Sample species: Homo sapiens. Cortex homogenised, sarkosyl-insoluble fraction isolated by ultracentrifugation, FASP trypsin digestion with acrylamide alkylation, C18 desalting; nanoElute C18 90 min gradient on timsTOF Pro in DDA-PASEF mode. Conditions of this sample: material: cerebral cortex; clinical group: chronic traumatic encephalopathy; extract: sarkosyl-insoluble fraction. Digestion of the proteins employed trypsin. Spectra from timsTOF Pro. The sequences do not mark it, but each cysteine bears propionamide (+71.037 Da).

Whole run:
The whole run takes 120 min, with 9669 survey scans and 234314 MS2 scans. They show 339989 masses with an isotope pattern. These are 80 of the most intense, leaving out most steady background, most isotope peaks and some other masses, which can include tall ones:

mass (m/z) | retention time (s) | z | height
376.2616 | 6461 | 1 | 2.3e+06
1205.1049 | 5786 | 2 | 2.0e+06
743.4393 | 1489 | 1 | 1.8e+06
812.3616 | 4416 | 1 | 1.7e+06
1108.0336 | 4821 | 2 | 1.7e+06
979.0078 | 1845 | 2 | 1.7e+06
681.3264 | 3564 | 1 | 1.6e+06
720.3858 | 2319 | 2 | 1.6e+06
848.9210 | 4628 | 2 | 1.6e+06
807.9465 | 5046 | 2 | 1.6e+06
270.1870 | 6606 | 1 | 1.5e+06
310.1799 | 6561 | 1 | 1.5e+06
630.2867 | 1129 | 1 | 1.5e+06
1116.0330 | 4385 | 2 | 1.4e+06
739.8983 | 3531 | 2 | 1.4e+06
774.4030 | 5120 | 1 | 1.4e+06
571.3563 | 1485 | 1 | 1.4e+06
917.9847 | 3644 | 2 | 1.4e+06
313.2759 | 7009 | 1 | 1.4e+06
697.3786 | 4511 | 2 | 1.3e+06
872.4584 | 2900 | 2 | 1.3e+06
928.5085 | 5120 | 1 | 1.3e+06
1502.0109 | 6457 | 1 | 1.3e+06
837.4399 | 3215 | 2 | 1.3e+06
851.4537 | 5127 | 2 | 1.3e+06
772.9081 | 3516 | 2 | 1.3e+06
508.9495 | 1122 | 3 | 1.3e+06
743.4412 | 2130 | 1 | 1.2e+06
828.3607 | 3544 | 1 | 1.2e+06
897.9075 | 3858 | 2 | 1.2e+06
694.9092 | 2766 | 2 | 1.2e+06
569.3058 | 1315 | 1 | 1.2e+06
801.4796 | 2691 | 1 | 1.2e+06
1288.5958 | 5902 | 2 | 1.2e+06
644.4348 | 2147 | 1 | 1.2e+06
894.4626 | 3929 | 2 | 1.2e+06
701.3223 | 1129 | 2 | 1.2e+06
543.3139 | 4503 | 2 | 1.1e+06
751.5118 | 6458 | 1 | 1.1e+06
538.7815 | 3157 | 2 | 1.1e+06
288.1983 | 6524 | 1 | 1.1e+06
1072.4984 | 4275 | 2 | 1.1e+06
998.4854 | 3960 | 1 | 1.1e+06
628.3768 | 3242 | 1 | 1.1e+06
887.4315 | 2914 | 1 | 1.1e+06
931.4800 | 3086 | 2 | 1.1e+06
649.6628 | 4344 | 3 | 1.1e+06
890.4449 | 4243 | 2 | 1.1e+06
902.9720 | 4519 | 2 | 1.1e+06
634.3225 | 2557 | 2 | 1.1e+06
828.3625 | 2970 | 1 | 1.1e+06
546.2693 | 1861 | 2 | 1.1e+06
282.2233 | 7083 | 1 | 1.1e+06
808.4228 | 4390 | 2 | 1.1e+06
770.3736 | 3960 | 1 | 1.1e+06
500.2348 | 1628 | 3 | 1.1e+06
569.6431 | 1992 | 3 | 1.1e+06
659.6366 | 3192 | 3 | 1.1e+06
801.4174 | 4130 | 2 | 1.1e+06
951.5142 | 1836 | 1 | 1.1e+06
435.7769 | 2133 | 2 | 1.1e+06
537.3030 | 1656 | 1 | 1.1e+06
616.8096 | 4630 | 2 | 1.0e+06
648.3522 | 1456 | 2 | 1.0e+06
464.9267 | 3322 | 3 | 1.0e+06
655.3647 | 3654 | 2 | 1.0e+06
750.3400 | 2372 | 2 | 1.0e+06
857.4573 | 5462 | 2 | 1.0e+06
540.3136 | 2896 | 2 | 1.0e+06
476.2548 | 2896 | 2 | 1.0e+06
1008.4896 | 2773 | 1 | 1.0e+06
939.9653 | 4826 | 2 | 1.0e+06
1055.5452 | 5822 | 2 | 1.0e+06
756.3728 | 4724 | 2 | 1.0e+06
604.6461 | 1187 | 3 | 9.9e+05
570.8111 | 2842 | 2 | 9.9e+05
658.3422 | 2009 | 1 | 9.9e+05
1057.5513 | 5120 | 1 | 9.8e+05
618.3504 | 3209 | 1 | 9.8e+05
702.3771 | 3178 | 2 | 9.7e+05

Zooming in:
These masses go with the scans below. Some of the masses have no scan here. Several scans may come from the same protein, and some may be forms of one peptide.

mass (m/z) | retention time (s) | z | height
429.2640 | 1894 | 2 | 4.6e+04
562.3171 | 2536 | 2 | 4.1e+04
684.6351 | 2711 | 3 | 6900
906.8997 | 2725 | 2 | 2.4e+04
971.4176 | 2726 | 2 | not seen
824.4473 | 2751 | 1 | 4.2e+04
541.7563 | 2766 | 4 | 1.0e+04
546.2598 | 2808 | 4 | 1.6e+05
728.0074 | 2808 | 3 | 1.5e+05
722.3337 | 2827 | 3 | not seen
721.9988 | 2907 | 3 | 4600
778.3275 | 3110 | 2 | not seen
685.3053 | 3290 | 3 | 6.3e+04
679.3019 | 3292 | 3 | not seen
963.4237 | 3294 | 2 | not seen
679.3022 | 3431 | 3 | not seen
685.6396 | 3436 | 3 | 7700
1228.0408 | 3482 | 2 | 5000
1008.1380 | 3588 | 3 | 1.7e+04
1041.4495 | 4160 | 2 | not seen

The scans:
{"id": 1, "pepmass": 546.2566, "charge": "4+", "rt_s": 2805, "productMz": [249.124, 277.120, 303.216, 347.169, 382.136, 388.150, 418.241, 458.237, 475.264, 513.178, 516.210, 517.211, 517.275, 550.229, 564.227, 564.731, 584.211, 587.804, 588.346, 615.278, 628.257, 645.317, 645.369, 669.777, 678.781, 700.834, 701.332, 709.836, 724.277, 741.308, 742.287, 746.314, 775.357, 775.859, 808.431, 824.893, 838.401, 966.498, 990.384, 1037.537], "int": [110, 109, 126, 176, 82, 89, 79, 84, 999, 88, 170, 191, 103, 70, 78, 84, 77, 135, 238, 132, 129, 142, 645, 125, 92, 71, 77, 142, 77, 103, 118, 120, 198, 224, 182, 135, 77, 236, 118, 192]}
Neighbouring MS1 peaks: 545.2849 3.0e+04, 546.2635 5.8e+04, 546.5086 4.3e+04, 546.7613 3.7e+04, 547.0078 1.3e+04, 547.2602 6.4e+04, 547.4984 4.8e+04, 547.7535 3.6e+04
Labelled peaks:
249.124 → internal EF-28
277.120 → internal EF
303.216 → y2
382.136 → internal EDH
388.150 → b3-17
418.241 → y3
458.237 → y4-17
475.264 → y4
513.178 → internal MEDH
516.210 → b4-18
564.227 → b9-18^2
564.731 → b9-18^2 M+1
587.804 → y11^2
588.346 → y5
615.278 → b5-18
628.257 → b11-18^2
645.317 → y12^2
645.369 → y6
678.781 → b12-18^2
700.834 → y13-18^2
701.332 → y13-18^2 M+1
709.836 → y13^2
746.314 → b6-18
775.357 → y14^2
775.859 → y14^2 M+1
808.431 → y7
824.893 → y15^2
966.498 → y9
990.384 → b8-18
1037.537 → y10
Rank 1: QEFEVMEDHAGTYGLGDRK [99%]

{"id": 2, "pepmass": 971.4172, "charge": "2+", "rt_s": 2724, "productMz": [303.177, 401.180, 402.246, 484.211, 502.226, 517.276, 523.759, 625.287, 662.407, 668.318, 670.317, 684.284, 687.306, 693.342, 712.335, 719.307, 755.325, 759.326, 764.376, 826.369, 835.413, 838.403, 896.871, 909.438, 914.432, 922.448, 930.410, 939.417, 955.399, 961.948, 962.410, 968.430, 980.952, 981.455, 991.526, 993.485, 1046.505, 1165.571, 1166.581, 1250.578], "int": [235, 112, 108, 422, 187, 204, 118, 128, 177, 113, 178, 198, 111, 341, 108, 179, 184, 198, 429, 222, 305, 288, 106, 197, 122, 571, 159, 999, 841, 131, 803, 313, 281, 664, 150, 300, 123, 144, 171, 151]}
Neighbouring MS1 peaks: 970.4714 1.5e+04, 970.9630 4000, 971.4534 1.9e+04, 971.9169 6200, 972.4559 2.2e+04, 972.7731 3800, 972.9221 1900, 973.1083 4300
Labelled peaks:
517.276 → y5
523.759 → y10^2
687.306 → y13-64^2
719.307 → y13^2
838.403 → y8
909.438 → y9
939.417 → parent-64^2
962.410 → parent-18^2
1046.505 → y10
Rank 1: EFEVM[+15.9949]EDHAGTYGLGDR [80%]

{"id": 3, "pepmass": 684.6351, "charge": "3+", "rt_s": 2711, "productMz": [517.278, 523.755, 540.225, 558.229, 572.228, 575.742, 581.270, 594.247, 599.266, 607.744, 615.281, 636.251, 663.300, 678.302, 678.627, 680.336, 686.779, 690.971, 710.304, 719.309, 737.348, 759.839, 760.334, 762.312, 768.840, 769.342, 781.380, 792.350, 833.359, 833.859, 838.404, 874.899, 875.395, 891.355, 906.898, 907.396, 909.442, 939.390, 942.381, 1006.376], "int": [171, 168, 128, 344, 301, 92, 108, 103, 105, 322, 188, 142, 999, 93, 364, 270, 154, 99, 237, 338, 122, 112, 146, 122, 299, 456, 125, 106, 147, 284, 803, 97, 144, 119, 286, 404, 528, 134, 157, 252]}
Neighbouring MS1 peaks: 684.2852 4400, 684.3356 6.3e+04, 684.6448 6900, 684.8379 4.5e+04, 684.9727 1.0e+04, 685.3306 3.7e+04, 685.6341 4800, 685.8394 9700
Labelled peaks:
517.278 → y5
523.755 → y10^2
572.228 → b9^2
581.270 → y11^2
607.744 → b10^2
615.281 → b5
636.251 → b11^2
663.300 → y6-17
678.627 → parent-18^3
680.336 → y6
686.779 → b12^2
710.304 → y13-18^2
719.309 → y13^2
759.839 → y14-18^2
760.334 → y14-17^2
762.312 → b6
768.840 → y14^2
769.342 → y14^2 M+1
781.380 → y7
833.359 → y15^2
833.859 → y15^2 M+1
838.404 → y8
874.899 → y16-64^2
875.395 → y16-64^2 M+1
891.355 → b7
906.898 → y16^2
907.396 → y16^2 M+1
909.442 → y9
939.390 → b17^2
942.381 → b8-64
1006.376 → b8
Rank 1: QE[-18.0106]FEVM[+15.9949]EDHAGTYGLGDR [85%]

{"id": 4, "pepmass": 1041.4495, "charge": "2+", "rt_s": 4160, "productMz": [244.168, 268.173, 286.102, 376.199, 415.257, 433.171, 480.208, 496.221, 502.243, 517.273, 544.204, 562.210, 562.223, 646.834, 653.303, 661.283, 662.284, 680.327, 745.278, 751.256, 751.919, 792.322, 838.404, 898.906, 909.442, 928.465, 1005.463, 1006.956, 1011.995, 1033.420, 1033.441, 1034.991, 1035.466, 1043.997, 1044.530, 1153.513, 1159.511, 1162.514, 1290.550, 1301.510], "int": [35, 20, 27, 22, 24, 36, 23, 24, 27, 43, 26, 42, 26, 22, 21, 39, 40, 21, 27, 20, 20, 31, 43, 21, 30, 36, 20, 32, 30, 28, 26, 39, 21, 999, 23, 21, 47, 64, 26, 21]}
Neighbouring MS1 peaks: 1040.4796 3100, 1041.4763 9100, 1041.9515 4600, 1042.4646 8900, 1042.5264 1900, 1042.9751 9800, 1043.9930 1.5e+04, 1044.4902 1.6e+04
Relative to scan 3, the neutral mass is about 30.00 Da heavier. Shared peaks include that scan's y5, y8 and y9. Shifted by that mass: that scan's b6 to 792.322.
Labelled peaks:
286.102 → b2
433.171 → b3
517.273 → y5
544.204 → b4-18
562.210 → b4
661.283 → b5
792.322 → b6
838.404 → y8
898.906 → y16^2
909.442 → y9
1301.510 → b11
Rank 1: [+27.9949]-QEFEVMEDHAGTYGLGDR [90%]

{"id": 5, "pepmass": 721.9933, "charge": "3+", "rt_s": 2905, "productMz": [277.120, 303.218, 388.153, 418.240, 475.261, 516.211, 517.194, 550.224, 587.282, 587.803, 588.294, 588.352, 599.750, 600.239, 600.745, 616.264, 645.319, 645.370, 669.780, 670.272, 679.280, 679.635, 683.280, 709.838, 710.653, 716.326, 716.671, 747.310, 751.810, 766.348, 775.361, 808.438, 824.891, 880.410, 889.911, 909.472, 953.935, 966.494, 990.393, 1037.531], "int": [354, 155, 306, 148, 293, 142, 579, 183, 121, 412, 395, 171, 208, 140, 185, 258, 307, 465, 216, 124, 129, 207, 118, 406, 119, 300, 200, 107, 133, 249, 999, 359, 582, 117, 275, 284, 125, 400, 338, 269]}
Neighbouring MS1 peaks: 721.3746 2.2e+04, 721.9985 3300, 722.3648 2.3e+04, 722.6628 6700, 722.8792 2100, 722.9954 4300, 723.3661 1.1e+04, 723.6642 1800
Against scan 1, the neutral mass is about 18.04 Da lighter. Recurring here: that scan's y7, y9, y10, y11^2, y12^2, y13^2, y14^2 and y15^2.
Labelled peaks:
277.120 → internal EF
303.218 → y2
388.153 → b3-17
418.240 → y3
475.261 → y4
516.211 → b4
587.803 → y11^2
588.352 → y5
599.750 → b10^2
645.319 → y12^2
645.370 → y6
669.780 → b12-18^2
670.272 → b12-17^2
709.838 → y13^2
716.326 → parent-17^3
751.810 → b13-17^2
766.348 → y14-18^2
775.361 → y14^2
808.438 → y7
824.891 → y15^2
880.410 → y16^2
909.472 → y8
953.935 → y17^2
966.494 → y9
990.393 → b8
1037.531 → y10
Rank 1: QEFE[-18.0106]VMEDHAGTYGLGDRK [75%]; QEFEVME[-18.0106]DHAGTYGLGDRK [10%]
The doubt is over which residue is modified.

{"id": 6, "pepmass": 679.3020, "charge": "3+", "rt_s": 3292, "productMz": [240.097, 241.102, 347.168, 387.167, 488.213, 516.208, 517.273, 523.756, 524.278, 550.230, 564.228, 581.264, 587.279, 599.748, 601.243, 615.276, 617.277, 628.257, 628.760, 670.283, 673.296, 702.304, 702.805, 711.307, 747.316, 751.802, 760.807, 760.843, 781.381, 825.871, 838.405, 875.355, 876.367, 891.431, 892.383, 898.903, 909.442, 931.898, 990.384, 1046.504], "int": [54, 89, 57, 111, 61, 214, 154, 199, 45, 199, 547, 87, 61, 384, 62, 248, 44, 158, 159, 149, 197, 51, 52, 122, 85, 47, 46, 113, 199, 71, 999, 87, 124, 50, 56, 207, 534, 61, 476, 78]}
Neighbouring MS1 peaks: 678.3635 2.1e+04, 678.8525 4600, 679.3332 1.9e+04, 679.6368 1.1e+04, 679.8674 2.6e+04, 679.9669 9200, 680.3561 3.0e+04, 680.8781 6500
Against scan 3, the neutral mass is about 16.00 Da lighter. Recurring here: scan 3's b5, y5, y7, y8, y9, y10^2 and y11^2. Shifted by that mass, divided by the ion's charge: scan 3's b7 to 875.355, b8 to 990.384, b9^2 to 564.228, b10^2 to 599.748, b11^2 to 628.257.
Labelled peaks:
240.097 → b2
347.168 → y3
387.167 → b3
488.213 → a4
516.208 → b4
517.273 → y5
523.756 → y10^2
564.228 → b9^2
581.264 → y11^2
587.279 → a5
599.748 → b10^2
615.276 → b5
628.257 → b11^2
628.760 → b11^2 M+1
673.296 → parent-18^3
702.304 → y13-18^2
702.805 → y13-17^2
711.307 → y13^2
751.802 → b13-17^2
760.843 → y14^2
781.381 → y7
838.405 → y8
875.355 → b7
891.431 → y9-18
898.903 → y16^2
909.442 → y9
990.384 → b8
1046.504 → y10
Rank 1: QE[-18.0106]FEVMEDHAGTYGLGDR [80%]; QEFE[-18.0106]VMEDHAGTYGLGDR [5%]
The doubt is over which residue is modified.

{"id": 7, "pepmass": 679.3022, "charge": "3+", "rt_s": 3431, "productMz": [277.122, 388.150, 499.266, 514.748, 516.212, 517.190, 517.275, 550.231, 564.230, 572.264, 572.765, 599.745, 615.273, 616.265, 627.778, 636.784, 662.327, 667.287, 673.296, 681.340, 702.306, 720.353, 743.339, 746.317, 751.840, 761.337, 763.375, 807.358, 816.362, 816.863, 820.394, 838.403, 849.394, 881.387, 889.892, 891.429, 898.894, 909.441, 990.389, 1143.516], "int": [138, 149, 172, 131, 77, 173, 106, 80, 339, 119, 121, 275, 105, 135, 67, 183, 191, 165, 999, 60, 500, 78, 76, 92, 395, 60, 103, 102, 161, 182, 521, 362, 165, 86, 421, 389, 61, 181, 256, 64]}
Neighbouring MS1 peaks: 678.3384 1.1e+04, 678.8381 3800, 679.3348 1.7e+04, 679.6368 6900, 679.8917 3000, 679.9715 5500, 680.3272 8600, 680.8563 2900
Labelled peaks: no assignments
Rank 1: unassigned

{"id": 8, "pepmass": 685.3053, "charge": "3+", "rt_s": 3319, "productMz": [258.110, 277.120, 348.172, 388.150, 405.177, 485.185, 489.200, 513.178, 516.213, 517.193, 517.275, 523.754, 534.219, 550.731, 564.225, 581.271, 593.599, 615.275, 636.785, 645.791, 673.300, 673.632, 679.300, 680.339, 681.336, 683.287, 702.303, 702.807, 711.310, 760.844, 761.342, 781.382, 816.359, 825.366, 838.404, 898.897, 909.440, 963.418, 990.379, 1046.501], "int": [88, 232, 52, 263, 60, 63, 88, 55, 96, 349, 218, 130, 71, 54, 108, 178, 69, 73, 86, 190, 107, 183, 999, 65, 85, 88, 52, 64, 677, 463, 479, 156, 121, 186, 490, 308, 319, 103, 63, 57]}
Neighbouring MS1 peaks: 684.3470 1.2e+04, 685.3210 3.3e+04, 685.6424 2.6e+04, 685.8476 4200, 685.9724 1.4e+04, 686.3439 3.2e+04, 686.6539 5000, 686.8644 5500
Against scan 4, this peptide measures about 27.99 Da lighter. Recurring here: scan 4's y5, y8, y9 and y16^2. Moved by the same mass: that scan's b2 to 258.110, b3 to 405.177, b4 to 534.219.
Labelled peaks:
258.110 → b2
277.120 → internal EF
388.150 → b3-17
405.177 → b3
489.200 → internal EVME
513.178 → internal MEDH
516.213 → b4-18
517.193 → b4-17
517.275 → y5
523.754 → y10^2
534.219 → b4
564.225 → b9-18^2
581.271 → y11^2
615.275 → b5-18
636.785 → y12-18^2
645.791 → y12^2
679.300 → parent-18^3
680.339 → y6
702.303 → y13-18^2
702.807 → y13-17^2
711.310 → y13^2
760.844 → y14^2
761.342 → y14^2 M+1
781.382 → y7
816.359 → y15-18^2
825.366 → y15^2
838.404 → y8
898.897 → y16^2
909.440 → y9
963.418 → y17^2
990.379 → b8-18
1046.501 → y10
Rank 1: QEFEVMEDHAGTYGLGDR [99%]

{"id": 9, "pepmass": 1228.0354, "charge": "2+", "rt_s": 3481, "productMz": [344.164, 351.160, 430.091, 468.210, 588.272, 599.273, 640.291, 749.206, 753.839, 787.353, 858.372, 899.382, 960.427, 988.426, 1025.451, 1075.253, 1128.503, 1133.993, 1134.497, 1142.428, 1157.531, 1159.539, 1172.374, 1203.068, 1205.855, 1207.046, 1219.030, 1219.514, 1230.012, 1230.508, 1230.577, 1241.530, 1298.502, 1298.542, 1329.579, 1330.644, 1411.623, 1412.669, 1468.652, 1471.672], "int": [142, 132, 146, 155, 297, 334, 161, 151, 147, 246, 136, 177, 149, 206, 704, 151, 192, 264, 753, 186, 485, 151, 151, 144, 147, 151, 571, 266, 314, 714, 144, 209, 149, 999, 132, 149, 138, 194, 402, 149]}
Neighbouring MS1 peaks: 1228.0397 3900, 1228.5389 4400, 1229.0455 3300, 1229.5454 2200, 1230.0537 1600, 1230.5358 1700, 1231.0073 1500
Labelled peaks:
640.291 → b7-18
787.353 → b8
899.382 → y18^2
1025.451 → y10
1133.993 → y23^2
1157.531 → b12
1219.030 → parent-18^2
1219.514 → parent-17^2
1241.530 → y12
1298.542 → y13
1329.579 → b14
1411.623 → y14
1468.652 → y15
Rank 1: STPTAEAEEAGIGDTPSLEDEAAGH [90%]

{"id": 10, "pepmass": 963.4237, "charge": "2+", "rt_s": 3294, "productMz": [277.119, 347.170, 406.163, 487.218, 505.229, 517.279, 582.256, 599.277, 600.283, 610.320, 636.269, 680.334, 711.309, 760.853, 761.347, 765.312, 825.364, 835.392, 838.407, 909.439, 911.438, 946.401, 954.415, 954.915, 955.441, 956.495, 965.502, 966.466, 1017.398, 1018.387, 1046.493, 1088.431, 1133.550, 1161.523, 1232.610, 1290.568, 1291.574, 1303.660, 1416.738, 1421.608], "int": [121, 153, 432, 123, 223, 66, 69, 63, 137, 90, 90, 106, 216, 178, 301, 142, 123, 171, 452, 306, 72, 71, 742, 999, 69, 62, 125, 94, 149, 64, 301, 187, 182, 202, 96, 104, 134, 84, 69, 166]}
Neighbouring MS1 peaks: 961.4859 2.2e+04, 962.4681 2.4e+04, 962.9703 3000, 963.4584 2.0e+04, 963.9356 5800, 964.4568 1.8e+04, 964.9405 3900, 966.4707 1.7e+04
Compared with scan 8, this peptide measures about 128.06 Da lighter. Recurring here: scan 8's y5, y6, y8, y9, y10, y13^2, y14^2 and y15^2. Shifted by that mass: scan 8's b3 to 277.119 (b2 here), b4 to 406.163 (b3 here).
Labelled peaks:
277.119 → b2
347.170 → y3
406.163 → b3
487.218 → b4-18
505.229 → b4
517.279 → y5
636.269 → b5
680.334 → y6
711.309 → y13^2
760.853 → y14^2
761.347 → y14^2 M+1
765.312 → b6
825.364 → y15^2
838.407 → y8
909.439 → y9
954.415 → parent-18^2
954.915 → parent-17^2
1017.398 → b8
1046.493 → y10
1088.431 → b9
1161.523 → y11
1290.568 → y12
1291.574 → y12 M+1
1421.608 → y13
Rank 1: EFEVMEDHAGTYGLGDR [99%]

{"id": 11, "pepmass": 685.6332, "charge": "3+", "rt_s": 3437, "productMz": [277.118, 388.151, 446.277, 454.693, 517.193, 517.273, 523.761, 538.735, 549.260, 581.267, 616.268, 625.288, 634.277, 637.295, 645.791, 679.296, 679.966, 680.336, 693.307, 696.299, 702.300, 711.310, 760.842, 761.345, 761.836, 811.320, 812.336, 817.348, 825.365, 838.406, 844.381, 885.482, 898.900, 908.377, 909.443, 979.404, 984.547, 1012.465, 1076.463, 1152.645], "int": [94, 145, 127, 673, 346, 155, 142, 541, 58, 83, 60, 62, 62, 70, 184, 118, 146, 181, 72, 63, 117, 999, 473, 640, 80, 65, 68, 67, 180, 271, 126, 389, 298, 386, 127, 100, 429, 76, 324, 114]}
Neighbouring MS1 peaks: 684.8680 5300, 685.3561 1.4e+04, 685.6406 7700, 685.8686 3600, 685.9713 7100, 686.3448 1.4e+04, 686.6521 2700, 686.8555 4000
Relative to scan 8, the neutral mass is about 0.98 Da heavier. The peaks in common include that scan's y8, y9, y11^2, y12^2, y13^2, y14^2, y15^2 and y16^2.
Labelled peaks:
277.118 → internal EF
388.151 → b3-18
517.193 → b4-18
517.273 → y5
581.267 → y11^2
616.268 → b5-18
634.277 → b5
645.791 → y12^2
680.336 → y6
702.300 → y13-18^2
711.310 → y13^2
760.842 → y14^2
761.345 → y14^2 M+1
825.365 → y15^2
838.406 → y8
898.900 → y16^2
909.443 → y9
Rank 1: Q[+0.9840]EFEVMEDHAGTYGLGDR [95%]; QEFEVMEDHAGTYGLGDR via the M+1 peak [5%]
The 1 Da shift has two readings: isotope or deamidation.

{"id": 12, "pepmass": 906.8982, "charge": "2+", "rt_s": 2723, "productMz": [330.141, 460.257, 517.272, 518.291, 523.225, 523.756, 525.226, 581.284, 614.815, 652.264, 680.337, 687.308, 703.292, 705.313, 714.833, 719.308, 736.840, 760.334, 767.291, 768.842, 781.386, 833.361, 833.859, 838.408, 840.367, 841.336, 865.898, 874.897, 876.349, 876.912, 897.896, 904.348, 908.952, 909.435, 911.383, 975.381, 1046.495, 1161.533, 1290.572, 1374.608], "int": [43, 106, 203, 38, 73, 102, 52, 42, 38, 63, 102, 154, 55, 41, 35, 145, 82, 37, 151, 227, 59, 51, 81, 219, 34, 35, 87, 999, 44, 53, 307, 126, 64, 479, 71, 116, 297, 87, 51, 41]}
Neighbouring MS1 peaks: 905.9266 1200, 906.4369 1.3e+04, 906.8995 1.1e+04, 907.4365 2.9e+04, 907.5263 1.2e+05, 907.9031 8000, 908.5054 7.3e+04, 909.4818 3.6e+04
Relative to scan 10, the neutral mass is about 113.05 Da lighter. The peaks in common include that scan's y5, y6, y8, y9, y10, y11 and y12. Shifted by that mass, divided by the ion's charge: scan 10's b5 to 523.225 (b4 here), b6 to 652.264 (b5 here), b8 to 904.348 (b7 here), b9 to 975.381 (b8 here), y15^2 to 768.842 (y14^2 here).
Labelled peaks:
330.141 → y3-17
460.257 → y4
517.272 → y5
523.225 → b4
523.756 → y10^2
652.264 → b5
680.337 → y6
687.308 → y13-64^2
703.292 → b6-64
719.308 → y13^2
736.840 → y14-64^2
760.334 → y14-17^2
767.291 → b6
768.842 → y14^2
781.386 → y7
833.361 → y15^2
833.859 → y15^2 M+1
838.408 → y8
874.897 → parent-64^2
897.896 → parent-18^2
904.348 → b7
909.435 → y9
975.381 → b8
1046.495 → y10
1161.533 → y11
1290.572 → y12
Rank 1: FEVM[+15.9949]EDHAGTYGLGDR [99%]

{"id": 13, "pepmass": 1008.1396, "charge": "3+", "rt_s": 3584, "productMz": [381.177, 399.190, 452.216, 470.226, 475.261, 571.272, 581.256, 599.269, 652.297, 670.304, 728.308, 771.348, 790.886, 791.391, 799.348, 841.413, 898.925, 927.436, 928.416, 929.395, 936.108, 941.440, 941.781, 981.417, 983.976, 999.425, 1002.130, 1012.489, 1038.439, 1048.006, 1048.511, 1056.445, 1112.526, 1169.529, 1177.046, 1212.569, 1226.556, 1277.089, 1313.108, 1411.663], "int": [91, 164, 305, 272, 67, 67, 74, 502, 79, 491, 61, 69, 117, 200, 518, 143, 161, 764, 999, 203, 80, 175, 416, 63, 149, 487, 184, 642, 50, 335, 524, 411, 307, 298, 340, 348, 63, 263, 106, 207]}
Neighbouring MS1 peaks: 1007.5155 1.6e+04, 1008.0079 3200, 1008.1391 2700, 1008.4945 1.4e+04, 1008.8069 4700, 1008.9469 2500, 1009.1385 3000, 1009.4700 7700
Labelled peaks:
475.261 → y4
790.886 → y15^2
791.391 → y15^2 M+1
841.413 → y16^2
898.925 → y17^2
927.436 → y18^2
928.416 → b9
983.976 → y19^2
1012.489 → y20^2
1048.006 → y21^2
1048.511 → y21^2 M+1
1112.526 → y22^2
1177.046 → y23^2
1212.569 → y24^2
Rank 1: IPEGTTAEEAGIGDTPSLEDEAAGHVTQAR [90%]

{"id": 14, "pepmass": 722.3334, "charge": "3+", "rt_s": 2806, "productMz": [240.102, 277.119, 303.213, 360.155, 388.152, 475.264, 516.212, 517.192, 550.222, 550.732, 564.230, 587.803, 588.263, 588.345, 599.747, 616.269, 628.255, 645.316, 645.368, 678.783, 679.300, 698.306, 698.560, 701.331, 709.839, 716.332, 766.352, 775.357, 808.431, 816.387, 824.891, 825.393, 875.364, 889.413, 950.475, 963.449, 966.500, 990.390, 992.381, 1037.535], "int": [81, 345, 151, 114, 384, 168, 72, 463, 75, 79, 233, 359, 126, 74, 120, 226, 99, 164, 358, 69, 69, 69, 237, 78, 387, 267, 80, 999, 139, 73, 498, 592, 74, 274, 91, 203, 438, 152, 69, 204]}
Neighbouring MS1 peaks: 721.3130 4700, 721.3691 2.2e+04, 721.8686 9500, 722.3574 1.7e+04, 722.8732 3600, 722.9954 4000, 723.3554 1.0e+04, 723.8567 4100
Relative to scan 1, this peptide measures about 17.02 Da lighter. Shared peaks include scan 1's y7, y9, y10, y11^2, y12^2, y13^2, y14^2 and y15^2.
Labelled peaks:
277.119 → internal EF
303.213 → y2
360.155 → a3
388.152 → b3
475.264 → y4
517.192 → b4
587.803 → y11^2
588.263 → a5
588.345 → y5
616.269 → b5
645.316 → y12^2
645.368 → y6
701.331 → y13-17^2
709.839 → y13^2
716.332 → parent-18^3
766.352 → y14-18^2
775.357 → y14^2
808.431 → y7
816.387 → y15-17^2
824.891 → y15^2
825.393 → y15^2 M+1
889.413 → y16^2
966.500 → y9
1037.535 → y10
Rank 1: [-17.0265]-QEFEVMEDHAGTYGLGDRK [99%]

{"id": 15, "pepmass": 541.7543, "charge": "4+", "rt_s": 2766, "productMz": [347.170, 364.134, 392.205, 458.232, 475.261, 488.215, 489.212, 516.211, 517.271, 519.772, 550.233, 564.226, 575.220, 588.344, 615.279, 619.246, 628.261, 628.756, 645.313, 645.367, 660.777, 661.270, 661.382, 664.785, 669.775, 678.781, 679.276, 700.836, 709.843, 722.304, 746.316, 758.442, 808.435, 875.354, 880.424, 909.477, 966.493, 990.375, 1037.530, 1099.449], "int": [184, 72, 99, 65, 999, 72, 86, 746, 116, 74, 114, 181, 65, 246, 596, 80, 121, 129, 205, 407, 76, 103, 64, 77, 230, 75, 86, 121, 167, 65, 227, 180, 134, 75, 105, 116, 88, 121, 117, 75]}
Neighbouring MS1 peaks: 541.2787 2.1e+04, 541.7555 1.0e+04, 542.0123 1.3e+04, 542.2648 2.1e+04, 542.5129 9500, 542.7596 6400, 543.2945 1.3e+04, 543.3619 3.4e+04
Compared with scan 1, the neutral mass is about 18.01 Da lighter. The peaks in common include scan 1's y4, y5, y6, y7, y9, y10 and y12^2. Moved by the same mass, divided by the ion's charge: that scan's y13^2 to 700.836.
Labelled peaks:
392.205 → y11^3
458.232 → y4-17
475.261 → y4
516.211 → b4-18
564.226 → b9^2
588.344 → y5
615.279 → b5-18
619.246 → b11-18^2
628.261 → b11^2
645.313 → y12^2
645.367 → y6
669.775 → b12-18^2
678.781 → b12^2
679.276 → b12^2 M+1
700.836 → y13^2
746.316 → b6-18
808.435 → y7
875.354 → b7
880.424 → y16^2
909.477 → y8
966.493 → y9
990.375 → b8
1037.530 → y10
Rank 1: QEFEVME[-18.0106]DHAGTYGLGDRK [55%]; QE[-18.0106]FEVMEDHAGTYGLGDRK [10%]; QEFE[-18.0106]VMEDHAGTYGLGDRK [10%]; QEFEVMED[-18.0106]HAGTYGLGDRK [5%]
The doubt is over which residue is modified.

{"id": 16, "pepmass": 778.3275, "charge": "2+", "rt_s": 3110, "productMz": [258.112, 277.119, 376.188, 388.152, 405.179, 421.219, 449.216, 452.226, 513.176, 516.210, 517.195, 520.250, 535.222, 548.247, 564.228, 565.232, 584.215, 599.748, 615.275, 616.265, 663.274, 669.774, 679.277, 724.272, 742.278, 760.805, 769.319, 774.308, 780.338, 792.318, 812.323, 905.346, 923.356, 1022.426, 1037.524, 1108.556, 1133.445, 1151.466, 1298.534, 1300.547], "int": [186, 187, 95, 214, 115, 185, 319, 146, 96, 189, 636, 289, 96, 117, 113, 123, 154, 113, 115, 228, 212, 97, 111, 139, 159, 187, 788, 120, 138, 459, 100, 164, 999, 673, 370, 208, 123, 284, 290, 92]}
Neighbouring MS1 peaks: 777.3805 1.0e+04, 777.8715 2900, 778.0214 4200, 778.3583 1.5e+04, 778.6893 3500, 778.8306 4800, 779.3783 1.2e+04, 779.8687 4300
Compared with scan 8, the neutral mass is about 498.25 Da lighter. The peaks in common include scan 8's b2 and b3. Moved by the same mass: scan 8's y10 to 548.247 (y5 here).
Labelled peaks:
258.112 → b2
277.119 → internal EF
376.188 → internal FEV
388.152 → b3-17
405.179 → b3
513.176 → internal MEDH
516.210 → b4-18
517.195 → b4-17
548.247 → y5
564.228 → b9-18^2
599.748 → b10-18^2
615.275 → b5-18
616.265 → b5-17
663.274 → y6
679.277 → b12-17^2
769.319 → parent-18^2
774.308 → y7-18
792.318 → y7
905.346 → y8-18
923.356 → y8
1022.426 → y9
1133.445 → y10-18
1151.466 → y10
1298.534 → y11
Rank 1: QEFEVMEDHAGTY [99%]

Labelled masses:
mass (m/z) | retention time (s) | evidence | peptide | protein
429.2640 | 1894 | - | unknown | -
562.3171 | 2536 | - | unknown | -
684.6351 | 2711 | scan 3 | QE[-18.0106]FEVM[+15.9949]EDHAGTYGLGDR | MAPT
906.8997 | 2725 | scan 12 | FEVM[+15.9949]EDHAGTYGLGDR | MAPT
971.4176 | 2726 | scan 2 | EFEVM[+15.9949]EDHAGTYGLGDR (uncertain) | MAPT, if the peptide is right
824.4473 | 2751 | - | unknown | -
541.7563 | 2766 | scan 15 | QEFEVME[-18.0106]DHAGTYGLGDRK (site uncertain) | MAPT
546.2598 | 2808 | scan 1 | QEFEVMEDHAGTYGLGDRK | MAPT
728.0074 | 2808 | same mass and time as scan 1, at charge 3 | QEFEVMEDHAGTYGLGDRK | MAPT
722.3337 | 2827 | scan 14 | [-17.0265]-QEFEVMEDHAGTYGLGDRK | MAPT
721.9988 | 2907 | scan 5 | QEFE[-18.0106]VMEDHAGTYGLGDRK (site uncertain) | MAPT
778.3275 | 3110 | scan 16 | QEFEVMEDHAGTY | MAPT
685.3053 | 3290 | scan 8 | QEFEVMEDHAGTYGLGDR | MAPT
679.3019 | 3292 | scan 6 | QE[-18.0106]FEVMEDHAGTYGLGDR (site uncertain) | MAPT
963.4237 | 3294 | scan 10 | EFEVMEDHAGTYGLGDR | MAPT
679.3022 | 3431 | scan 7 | unknown | -
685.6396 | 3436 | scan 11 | Q[+0.9840]EFEVMEDHAGTYGLGDR | MAPT
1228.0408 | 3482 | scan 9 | STPTAEAEEAGIGDTPSLEDEAAGH | a variant or close relative of MAPT
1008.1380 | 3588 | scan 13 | IPEGTTAEEAGIGDTPSLEDEAAGHVTQAR | a variant or close relative of MAPT
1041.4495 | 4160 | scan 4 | [+27.9949]-QEFEVMEDHAGTYGLGDR | MAPT

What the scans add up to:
- Scans 1, 3, 4, 5, 6, 8, 9, 10, 11, 12, 13, 14, 15 and 16: 7 peptides of Microtubule-associated protein tau (MAPT, P10636) or of its close relatives. Scan 2 may belong here too.